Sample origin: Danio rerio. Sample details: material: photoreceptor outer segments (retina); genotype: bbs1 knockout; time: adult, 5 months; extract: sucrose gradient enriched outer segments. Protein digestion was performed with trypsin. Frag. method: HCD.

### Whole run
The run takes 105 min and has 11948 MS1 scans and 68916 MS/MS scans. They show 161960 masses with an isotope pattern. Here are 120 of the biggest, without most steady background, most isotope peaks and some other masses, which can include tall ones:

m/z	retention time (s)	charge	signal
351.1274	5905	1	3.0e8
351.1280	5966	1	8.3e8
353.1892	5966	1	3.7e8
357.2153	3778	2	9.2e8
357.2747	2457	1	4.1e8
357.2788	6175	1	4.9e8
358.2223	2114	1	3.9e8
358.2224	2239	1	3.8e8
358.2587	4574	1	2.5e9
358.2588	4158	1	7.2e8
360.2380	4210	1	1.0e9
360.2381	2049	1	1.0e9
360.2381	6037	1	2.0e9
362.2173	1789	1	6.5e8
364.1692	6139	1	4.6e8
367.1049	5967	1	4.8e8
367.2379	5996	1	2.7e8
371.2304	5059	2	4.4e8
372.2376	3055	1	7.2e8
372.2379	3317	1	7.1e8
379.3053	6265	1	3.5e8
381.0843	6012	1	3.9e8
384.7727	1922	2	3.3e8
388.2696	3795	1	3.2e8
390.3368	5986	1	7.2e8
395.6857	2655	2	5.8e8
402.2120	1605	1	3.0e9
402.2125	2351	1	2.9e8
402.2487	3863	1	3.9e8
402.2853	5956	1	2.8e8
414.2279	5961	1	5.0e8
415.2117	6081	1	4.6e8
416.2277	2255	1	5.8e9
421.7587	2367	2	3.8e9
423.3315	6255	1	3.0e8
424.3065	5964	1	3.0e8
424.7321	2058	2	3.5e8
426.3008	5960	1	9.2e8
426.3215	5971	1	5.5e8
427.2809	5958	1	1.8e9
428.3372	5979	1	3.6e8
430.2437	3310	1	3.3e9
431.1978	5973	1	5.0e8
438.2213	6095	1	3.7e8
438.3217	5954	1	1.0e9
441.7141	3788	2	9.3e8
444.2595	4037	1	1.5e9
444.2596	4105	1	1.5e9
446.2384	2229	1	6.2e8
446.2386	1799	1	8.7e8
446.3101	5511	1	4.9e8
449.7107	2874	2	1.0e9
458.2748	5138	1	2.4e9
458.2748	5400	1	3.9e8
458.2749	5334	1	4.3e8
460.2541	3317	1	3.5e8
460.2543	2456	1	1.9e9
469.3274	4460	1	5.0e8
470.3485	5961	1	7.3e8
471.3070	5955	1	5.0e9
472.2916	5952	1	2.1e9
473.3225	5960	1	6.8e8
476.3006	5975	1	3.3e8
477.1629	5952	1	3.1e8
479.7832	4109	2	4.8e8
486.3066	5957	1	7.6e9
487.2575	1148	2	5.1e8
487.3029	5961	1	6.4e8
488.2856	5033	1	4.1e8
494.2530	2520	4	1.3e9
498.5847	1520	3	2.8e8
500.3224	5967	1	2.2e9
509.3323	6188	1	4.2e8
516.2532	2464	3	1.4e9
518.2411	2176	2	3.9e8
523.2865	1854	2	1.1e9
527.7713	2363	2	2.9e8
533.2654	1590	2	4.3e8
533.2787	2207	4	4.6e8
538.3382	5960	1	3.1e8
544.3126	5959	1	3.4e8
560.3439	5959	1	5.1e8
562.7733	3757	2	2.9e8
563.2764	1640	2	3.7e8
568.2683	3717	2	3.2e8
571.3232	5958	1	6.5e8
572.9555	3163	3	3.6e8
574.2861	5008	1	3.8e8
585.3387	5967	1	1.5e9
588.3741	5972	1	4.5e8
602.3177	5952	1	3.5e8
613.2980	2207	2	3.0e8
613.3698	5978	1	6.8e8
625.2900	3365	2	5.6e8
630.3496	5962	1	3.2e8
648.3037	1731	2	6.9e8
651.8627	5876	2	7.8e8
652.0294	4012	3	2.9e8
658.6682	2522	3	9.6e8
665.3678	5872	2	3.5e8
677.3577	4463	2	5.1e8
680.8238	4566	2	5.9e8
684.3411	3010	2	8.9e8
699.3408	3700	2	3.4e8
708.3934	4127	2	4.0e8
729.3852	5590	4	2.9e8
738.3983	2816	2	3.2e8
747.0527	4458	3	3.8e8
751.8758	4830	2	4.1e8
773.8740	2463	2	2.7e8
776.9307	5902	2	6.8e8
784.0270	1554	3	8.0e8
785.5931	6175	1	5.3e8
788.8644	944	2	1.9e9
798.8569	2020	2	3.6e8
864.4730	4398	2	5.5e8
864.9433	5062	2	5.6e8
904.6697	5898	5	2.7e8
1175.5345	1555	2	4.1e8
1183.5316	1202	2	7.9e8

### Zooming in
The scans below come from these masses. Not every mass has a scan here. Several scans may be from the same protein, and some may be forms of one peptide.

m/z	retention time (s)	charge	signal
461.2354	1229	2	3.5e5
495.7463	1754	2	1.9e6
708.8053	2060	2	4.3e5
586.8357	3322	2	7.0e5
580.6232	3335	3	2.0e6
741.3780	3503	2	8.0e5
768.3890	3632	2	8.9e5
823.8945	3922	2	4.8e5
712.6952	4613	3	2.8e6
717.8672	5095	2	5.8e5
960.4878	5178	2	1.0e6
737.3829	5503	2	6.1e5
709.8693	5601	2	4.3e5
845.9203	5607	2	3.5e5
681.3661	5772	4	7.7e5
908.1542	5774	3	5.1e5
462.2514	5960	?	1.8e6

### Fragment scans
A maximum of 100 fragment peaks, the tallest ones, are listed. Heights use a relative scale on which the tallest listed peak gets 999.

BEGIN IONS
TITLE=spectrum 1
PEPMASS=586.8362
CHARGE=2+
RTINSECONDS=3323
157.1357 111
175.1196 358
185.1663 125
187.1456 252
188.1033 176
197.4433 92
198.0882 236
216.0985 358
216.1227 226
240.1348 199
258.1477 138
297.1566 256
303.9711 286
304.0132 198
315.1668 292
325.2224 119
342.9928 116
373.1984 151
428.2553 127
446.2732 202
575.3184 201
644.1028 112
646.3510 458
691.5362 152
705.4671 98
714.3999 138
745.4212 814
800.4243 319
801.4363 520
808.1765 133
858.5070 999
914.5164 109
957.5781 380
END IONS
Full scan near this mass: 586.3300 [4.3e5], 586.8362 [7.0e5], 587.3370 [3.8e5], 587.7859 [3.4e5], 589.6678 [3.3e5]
Interpreted peaks: 175.12 y1 +R; 446.27 y4 +SLA; 575.32 y5 +E; 646.35 y6 +A; 745.42 y7 +V; 858.51 y8 +I; 957.58 y9 +V; 216.10 b2 +NT; 315.17 b3 +V; 428.26 b4 +I; 198.09 b2-H2O; 297.16 b3-H2O; 188.10 a2
Top candidate: NTVIVAESLAR, probability 0.99
Source protein: Nicalin (zgc:109965, Q4V9P4)

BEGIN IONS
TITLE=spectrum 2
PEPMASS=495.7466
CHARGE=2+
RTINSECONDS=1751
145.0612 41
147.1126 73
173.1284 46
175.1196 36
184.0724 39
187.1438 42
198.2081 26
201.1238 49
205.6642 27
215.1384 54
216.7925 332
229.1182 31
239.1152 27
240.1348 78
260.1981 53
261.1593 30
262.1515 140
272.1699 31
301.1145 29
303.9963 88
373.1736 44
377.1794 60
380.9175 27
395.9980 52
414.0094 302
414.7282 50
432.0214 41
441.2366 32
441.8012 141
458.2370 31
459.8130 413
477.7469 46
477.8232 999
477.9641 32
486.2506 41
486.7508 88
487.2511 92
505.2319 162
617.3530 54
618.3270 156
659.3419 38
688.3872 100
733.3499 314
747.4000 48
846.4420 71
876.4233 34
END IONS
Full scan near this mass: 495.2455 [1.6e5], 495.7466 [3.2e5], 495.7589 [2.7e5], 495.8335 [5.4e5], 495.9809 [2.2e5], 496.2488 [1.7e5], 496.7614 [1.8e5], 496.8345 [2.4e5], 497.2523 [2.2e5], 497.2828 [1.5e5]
Interpreted peaks: 175.12 y1 +R; 262.15 y2 +S; 377.18 y3 +D; 618.33 y5 +IQ; 733.35 y6 +D; 846.44 y7 +L; 145.06 b2 +GS; 373.17 b4 +LD; 458.24 y8-H2O++; 240.13 b3-H2O
Top candidate: GSLDIQDSR, probability 0.99
Source protein: Nicalin (zgc:109965, Q4V9P4)

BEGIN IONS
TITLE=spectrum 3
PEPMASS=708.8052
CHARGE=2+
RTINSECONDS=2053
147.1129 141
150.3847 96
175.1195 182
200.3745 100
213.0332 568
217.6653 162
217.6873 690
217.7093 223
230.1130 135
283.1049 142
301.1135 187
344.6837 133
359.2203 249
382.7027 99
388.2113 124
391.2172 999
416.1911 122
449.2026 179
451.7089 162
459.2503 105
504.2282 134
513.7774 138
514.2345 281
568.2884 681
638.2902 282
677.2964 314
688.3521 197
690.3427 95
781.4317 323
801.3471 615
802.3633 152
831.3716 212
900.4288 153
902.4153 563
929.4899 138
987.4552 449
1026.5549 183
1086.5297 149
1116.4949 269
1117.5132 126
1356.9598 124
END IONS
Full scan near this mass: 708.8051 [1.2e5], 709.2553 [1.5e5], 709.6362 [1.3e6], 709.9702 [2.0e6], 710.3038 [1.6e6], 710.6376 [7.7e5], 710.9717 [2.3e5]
Interpreted peaks: 175.12 y1 +R; 638.29 y5; 801.35 y6 +Y; 900.43 y7 +V; 987.46 y8 +S; 1116.49 y9 +E; 301.11 b3 +DGQ; 283.10 b3-H2O
Top candidate: DGQESVYANYDR, probability 0.99
Source protein: Tenascin-R isoform X1 (tnr, A0AC58GI49)

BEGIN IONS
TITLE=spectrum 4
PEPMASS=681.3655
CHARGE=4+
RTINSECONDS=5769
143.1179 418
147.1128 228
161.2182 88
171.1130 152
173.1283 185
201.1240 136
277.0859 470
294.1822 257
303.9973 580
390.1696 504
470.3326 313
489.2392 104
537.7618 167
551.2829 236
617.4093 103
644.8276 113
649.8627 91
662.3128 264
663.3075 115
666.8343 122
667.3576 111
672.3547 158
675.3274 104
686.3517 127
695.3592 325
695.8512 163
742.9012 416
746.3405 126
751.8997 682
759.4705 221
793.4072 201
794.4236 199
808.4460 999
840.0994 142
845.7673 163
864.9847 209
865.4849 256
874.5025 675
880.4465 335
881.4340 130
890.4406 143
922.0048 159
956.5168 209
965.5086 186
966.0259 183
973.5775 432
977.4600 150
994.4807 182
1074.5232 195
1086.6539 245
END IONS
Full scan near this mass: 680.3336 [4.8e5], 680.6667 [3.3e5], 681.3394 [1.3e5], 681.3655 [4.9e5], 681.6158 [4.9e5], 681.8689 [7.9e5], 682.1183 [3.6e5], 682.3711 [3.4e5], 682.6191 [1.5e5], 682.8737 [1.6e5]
Interpreted peaks: 147.11 y1 +K; 294.18 y2 +F; 551.28 y4 +QE; 793.41 y6 +LE; 880.45 y7 +S; 994.48 y8 +N; 171.11 b2 +AV; 644.83 b11++; 695.36 b12++ +T; 751.90 b13++ +L; 808.45 b14++ +L; 864.98 b15++ +I; 922.00 b16++ +N; 662.31 y5-H2O; 977.46 y8-NH3; 489.24 y8-NH3++; 686.35 b12-H2O++; 742.90 b13-H2O++; 956.52 b17-H2O++; 143.12 a2; 173.13 int(SL-CO); 201.12 int(SL); 865.48 b15++ isotope
Top candidate: AVQLLDREPEHTLLINSLEQEFK, probability 0.99
Source protein: Nicalin (zgc:109965, Q4V9P4)

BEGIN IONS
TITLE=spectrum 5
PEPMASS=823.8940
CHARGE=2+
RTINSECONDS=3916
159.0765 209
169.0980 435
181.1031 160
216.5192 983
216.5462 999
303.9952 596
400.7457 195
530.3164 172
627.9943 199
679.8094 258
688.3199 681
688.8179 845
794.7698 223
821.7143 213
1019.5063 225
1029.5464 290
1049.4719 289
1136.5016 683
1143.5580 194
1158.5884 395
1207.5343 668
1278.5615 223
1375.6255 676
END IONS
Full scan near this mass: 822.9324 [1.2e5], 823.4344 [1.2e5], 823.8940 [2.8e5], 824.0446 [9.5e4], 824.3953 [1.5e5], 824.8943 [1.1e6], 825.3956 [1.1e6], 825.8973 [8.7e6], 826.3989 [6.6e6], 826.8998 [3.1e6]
Interpreted peaks: 1049.47 y8; 1136.50 y9 +S; 1207.53 y10 +A; 1278.56 y11 +A; 1375.63 y12 +P; 688.32 y12++; 159.08 b2 +SA; 679.81 y12-NH3++; 688.82 y12++ isotope
Top candidate: SALPAASSYEFNAYR, probability 0.90
Source protein: Nicalin (zgc:109965, Q4V9P4)

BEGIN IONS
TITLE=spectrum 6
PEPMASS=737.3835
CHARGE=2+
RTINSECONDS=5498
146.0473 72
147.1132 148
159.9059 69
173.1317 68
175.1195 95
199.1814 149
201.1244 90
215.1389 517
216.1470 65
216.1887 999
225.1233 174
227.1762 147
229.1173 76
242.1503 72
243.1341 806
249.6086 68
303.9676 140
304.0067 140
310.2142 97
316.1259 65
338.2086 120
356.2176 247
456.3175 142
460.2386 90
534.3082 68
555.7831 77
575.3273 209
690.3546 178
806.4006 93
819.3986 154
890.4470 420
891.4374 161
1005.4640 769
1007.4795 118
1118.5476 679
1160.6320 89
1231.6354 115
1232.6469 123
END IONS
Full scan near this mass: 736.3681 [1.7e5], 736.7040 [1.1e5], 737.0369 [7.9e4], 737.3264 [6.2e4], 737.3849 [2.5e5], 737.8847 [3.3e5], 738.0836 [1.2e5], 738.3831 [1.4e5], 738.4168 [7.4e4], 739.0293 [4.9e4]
Interpreted peaks: 175.12 y1 +R; 575.33 y4 +TWI; 690.35 y5 +D; 819.40 y6 +E; 890.45 y7 +A; 1005.46 y8 +D; 1118.55 y9 +L; 1231.64 y10 +I; 243.13 b2 +EL; 356.22 b3 +I; 225.12 b2-H2O; 338.21 b3-H2O; 215.14 a2; 199.18 int(LI-CO); 201.12 int(LD-CO); 227.18 int(LI); 229.12 int(LD); 1232.65 y10 isotope
Top candidate: ELILDAEDTWIR, probability 0.99
Source protein: Tenascin-R isoform X1 (tnr, A0AC58GI49)

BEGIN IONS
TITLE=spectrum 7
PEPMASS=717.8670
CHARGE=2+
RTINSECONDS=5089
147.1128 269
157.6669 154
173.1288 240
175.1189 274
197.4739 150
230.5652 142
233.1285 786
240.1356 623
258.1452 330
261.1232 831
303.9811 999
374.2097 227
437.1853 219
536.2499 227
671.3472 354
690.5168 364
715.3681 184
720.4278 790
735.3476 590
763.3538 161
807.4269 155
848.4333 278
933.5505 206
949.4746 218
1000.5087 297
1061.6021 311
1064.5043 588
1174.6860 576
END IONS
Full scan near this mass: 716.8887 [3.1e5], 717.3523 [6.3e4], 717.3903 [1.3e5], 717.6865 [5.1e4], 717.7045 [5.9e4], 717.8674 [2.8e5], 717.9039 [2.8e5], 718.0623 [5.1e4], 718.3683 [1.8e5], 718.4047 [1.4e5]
Interpreted peaks: 175.12 y1 +R; 437.19 y3 +DM[+15.9949]; 536.25 y4 +V; 735.35 y6 +AQ; 848.43 y7 +I; 949.47 y8 +T; 1064.50 y9 +D; 258.15 b3 +GSI; 671.35 y6-CH4SO; 1000.51 y9-CH4SO; 240.14 b3-H2O
Top candidate: GSILDTIAQVDM[+15.9949]R, probability 0.99
Source protein: Nicalin (zgc:109965, Q4V9P4)

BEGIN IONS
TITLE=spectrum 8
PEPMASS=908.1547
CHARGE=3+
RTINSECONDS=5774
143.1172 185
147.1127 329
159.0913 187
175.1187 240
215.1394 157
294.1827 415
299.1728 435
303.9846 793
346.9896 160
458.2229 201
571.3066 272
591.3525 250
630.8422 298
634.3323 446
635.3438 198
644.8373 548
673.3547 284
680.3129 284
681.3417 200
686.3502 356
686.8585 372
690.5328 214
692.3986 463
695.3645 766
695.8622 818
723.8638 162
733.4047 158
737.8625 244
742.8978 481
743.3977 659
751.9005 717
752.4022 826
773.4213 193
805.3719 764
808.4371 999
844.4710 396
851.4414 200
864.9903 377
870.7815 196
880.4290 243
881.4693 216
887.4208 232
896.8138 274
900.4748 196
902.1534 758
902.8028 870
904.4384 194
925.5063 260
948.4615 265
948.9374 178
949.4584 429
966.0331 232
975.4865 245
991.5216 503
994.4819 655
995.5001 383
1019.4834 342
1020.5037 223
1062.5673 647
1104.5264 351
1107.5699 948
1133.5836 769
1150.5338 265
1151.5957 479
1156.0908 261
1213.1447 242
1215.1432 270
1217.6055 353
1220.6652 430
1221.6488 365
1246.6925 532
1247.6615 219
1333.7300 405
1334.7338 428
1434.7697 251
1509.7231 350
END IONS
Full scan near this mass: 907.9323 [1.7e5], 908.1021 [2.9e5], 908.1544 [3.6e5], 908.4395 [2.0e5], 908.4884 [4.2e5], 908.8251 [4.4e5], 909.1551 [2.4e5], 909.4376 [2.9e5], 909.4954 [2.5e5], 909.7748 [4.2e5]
The same neutral mass as scan 4, in a different charge state and at about the same time. Recurring here: scan 4's b12++, b13++, b14++, b15++, y1, y2, y7 and y8.
Interpreted peaks: 147.11 y1 +K; 294.18 y2 +F; 680.31 y5 +EQE; 880.43 y7 +SL; 994.48 y8 +N; 1107.57 y9 +I; 1220.67 y10 +L; 1333.73 y11 +L; 1434.77 y12 +T; 1156.09 y19++; 299.17 b3 +AVQ; 925.51 b8; 1151.60 b10 +PE; 644.84 b11++ +H; 695.36 b12++ +T; 751.90 b13++ +L; 808.44 b14++ +L; 864.99 b15++ +I; 1215.14 b21++; 1133.58 b10-H2O; 686.35 b12-H2O++; 686.86 b12-NH3++; 742.90 b13-H2O++; 743.40 b13-NH3++; 143.12 a2; 902.15 prec-H2O+++; 215.14 int(TL); 458.22 int(SLEQ); 695.86 b12++ isotope; 752.40 b13++ isotope; 1334.73 y11 isotope
Top candidate: AVQLLDREPEHTLLINSLEQEFK, probability 0.99
Source protein: Nicalin (zgc:109965, Q4V9P4)

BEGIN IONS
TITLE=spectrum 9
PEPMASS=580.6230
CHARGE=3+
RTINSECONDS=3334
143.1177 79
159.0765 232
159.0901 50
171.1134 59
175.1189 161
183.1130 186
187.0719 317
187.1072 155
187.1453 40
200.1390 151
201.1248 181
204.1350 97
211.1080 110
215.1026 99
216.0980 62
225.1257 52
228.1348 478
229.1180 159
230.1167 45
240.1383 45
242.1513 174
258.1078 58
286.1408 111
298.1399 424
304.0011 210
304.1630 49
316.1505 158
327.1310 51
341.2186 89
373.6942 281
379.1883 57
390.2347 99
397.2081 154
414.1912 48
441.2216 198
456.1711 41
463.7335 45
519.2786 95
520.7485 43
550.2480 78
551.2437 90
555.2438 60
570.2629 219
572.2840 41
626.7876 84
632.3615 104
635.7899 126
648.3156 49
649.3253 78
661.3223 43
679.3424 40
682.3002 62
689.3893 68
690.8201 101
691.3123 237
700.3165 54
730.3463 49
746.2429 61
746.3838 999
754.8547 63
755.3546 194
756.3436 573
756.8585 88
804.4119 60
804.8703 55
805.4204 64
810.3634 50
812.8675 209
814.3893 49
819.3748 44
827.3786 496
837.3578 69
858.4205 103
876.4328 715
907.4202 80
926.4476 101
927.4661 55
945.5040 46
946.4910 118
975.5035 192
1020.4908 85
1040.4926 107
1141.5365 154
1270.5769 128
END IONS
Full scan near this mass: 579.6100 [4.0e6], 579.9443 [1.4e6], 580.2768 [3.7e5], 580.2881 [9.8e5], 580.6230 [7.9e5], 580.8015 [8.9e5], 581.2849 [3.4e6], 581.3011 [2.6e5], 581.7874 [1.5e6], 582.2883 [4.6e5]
Interpreted peaks: 175.12 y1 +R; 304.16 y2 +E; 441.22 y3 +H; 570.26 y4 +E; 756.34 y5 +W; 827.38 y6 +A; 414.19 y6++; 926.45 y7 +V; 463.73 y7++; 1040.49 y8 +N; 520.75 y8++; 1141.54 y9 +T; 1270.58 y10 +E; 635.79 y10++; 228.13 b2 +IN; 341.22 b3 +L; 810.36 y6-NH3; 626.79 y10-H2O++; 690.82 y11-H2O++; 691.31 y11-NH3++; 804.87 y13-NH3++; 211.11 b2-NH3; 200.14 a2; 159.09 imm W
Top candidate: INLQETNVAWEHER selected as M+1, probability 0.98
Source protein: Nicalin (zgc:109965, Q4V9P4)

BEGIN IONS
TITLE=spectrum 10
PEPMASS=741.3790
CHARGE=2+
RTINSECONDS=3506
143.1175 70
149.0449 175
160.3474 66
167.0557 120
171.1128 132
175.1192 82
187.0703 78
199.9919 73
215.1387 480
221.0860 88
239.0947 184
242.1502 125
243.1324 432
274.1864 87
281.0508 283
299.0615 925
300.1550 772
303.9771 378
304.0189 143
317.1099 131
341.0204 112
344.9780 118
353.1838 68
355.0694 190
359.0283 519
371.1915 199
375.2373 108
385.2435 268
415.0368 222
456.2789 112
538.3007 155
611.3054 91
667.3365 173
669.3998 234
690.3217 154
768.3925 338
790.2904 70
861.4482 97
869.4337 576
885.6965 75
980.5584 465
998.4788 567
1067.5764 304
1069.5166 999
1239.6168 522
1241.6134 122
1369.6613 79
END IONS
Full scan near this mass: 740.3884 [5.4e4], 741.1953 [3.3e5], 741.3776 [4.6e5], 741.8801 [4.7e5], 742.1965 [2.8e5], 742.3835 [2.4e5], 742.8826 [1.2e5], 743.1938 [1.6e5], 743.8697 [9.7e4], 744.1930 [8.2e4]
Interpreted peaks: 175.12 y1 +R; 274.19 y2 +V; 375.24 y3 +T; 538.30 y4 +Y; 667.34 y5 +E; 768.39 y6 +T; 869.43 y7 +T; 998.48 y8 +E; 1069.52 y9 +A; 1239.62 y11 +GL; 243.13 b2 +LE; 300.16 b3 +G; 611.31 y11-H2O++; 215.14 a2; 143.12 int(GL-CO); 171.11 int(GL); 187.07 int(EG); 242.15 int(GLA); 371.19 int(EGLA)
Top candidate: LEGLAETTEYTVR, probability 0.99
Source protein: Tenascin-R isoform X1 (tnr, A0AC58GI49)

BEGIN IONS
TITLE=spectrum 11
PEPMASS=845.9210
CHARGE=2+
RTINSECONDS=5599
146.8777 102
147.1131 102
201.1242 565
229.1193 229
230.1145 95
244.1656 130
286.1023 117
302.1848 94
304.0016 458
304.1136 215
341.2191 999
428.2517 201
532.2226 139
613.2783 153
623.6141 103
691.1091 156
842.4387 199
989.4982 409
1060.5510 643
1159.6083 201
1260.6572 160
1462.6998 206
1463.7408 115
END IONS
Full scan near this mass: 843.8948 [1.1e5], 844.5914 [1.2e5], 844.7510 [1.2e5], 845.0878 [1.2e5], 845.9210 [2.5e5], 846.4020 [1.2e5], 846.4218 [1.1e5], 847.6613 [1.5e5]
Interpreted peaks: 147.11 y1 +K; 244.17 y2 +P; 341.22 y3 +P; 428.25 y4 +S; 842.44 y7 +VEW; 989.50 y8 +F; 1060.55 y9 +A; 1159.61 y10 +V; 1260.66 y11 +T; 1462.70 y13 +SD; 229.12 b2 +DI; 532.22 b5 +SDT; 613.28 b6-H2O; 201.12 a2; 286.10 int(SDT-H2O); 304.11 int(SDT)
Top candidate: DISDTVAFVEWSPPK, probability 0.99
Source protein: Tenascin-R isoform X1 (tnr, A0AC58GI49)

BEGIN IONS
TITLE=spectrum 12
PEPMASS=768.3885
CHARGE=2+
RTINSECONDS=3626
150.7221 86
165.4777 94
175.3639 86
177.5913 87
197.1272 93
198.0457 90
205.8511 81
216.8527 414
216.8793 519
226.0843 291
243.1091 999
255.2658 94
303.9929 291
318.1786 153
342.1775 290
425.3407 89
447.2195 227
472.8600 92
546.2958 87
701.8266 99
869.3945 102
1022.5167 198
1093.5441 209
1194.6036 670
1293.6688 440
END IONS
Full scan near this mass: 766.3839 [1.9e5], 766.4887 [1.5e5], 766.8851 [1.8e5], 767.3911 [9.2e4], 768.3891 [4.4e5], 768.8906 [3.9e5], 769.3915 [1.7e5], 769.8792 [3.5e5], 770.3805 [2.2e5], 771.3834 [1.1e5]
Interpreted peaks: 318.18 y3 +GNK; 447.22 y4 +E; 546.30 y5 +V; 1022.52 y9; 1093.54 y10 +A; 1194.60 y11 +T; 1293.67 y12 +V; 243.11 b2 +NQ; 342.18 b3 +V; 226.08 b2-NH3
Top candidate: NQVTADTFLVEGNK, probability 0.99
Source protein: Tenascin-R isoform X1 (tnr, A0AC58GI49)

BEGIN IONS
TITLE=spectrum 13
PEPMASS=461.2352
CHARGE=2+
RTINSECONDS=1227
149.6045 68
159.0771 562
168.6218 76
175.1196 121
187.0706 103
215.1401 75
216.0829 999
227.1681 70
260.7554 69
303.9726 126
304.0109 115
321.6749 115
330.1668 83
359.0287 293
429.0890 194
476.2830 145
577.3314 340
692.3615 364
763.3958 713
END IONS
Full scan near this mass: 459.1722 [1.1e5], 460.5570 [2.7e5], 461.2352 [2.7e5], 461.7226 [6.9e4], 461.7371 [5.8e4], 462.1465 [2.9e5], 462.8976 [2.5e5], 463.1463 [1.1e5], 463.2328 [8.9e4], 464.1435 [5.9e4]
Interpreted peaks: 175.12 y1 +R; 476.28 y4 +SLT; 577.33 y5 +T; 692.36 y6 +D; 763.40 y7 +A; 159.08 b2 +SA; 187.07 int(AD); 215.14 int(LT)
Top candidate: SAADTSLTR, probability 0.99
Source protein: Nicalin (zgc:109965, Q4V9P4)

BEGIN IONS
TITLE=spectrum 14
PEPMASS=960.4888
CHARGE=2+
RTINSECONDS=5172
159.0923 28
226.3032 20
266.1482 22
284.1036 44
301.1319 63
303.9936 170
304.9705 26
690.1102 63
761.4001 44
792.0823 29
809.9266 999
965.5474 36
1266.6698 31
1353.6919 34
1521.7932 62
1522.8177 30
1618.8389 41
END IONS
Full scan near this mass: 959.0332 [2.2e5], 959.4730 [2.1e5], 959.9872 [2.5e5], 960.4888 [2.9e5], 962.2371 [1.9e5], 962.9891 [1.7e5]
Interpreted peaks: 965.55 y8; 1266.67 y11 +SVD; 1353.69 y12 +S; 1521.79 y14 +PA; 761.40 y14++; 1618.84 y15 +P; 809.93 y15++; 301.13 b2 +WN; 284.10 b2-NH3; 266.15 int(PPA); 159.09 imm W
Top candidate: WNPPASSVDNYVLTVTR selected as M+1, probability 0.90
Source protein: Tenascin-R isoform X1 (tnr, A0AC58GI49)

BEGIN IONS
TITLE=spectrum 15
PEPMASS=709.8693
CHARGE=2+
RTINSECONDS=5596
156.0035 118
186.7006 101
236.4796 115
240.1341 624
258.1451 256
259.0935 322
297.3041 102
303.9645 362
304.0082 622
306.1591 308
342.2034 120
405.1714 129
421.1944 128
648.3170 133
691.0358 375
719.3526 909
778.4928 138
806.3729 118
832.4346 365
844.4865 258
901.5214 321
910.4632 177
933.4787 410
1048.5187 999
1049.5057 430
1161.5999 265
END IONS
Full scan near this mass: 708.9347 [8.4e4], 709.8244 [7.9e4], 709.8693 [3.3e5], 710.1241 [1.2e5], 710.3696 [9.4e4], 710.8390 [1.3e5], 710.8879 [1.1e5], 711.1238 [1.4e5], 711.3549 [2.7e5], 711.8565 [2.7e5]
Against scan 7, the neutral mass is about 16.00 Da lighter. Shared peaks include scan 7's b3. Moved by the same mass: that scan's y3 to 421.19, y6 to 719.35, y7 to 832.43, y8 to 933.48, y9 to 1048.52.
Interpreted peaks: 306.16 y2 +MR; 421.19 y3 +D; 648.32 y5 +QV; 719.35 y6 +A; 832.43 y7 +I; 933.48 y8 +T; 1048.52 y9 +D; 1161.60 y10 +L; 258.15 b3 +GSI; 240.13 b3-H2O; 342.20 int(ILD)
Top candidate: GSILDTIAQVDMR, probability 0.99
Source protein: Nicalin (zgc:109965, Q4V9P4)

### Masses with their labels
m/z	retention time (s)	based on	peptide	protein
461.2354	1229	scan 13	SAADTSLTR	Nicalin (Q4V9P4)
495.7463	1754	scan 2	GSLDIQDSR	Nicalin (Q4V9P4)
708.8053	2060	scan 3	DGQESVYANYDR	tnr
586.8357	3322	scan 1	NTVIVAESLAR	Nicalin (Q4V9P4)
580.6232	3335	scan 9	INLQETNVAWEHER selected as M+1	Nicalin (Q4V9P4)
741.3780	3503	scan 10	LEGLAETTEYTVR	tnr
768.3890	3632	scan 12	NQVTADTFLVEGNK	tnr
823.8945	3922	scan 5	SALPAASSYEFNAYR	Nicalin (Q4V9P4)
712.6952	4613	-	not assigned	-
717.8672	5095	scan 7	GSILDTIAQVDM[+15.9949]R	Nicalin (Q4V9P4)
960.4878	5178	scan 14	WNPPASSVDNYVLTVTR selected as M+1	tnr
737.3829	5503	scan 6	ELILDAEDTWIR	tnr
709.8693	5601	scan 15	GSILDTIAQVDMR	Nicalin (Q4V9P4)
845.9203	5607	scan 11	DISDTVAFVEWSPPK	tnr
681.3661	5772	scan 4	AVQLLDREPEHTLLINSLEQEFK	Nicalin (Q4V9P4)
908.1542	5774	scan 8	AVQLLDREPEHTLLINSLEQEFK	Nicalin (Q4V9P4)
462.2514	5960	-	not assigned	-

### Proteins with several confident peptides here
- Scans 1, 2, 4, 5, 7, 8, 9, 13 and 15: 7 peptides of Nicalin (zgc:109965, Q4V9P4). These scans cover residues 22-36, 60-68, 347-360, 383-395, 400-410, 429-437 and 451-473 of its 551 residues.
- Scans 3, 6, 10, 11, 12 and 14: 6 peptides of Tenascin-R isoform X1 (tnr, A0AC58GI49). These scans cover residues 509-523, 966-996, 1077-1101 and 1225-1236 of its 1350 residues.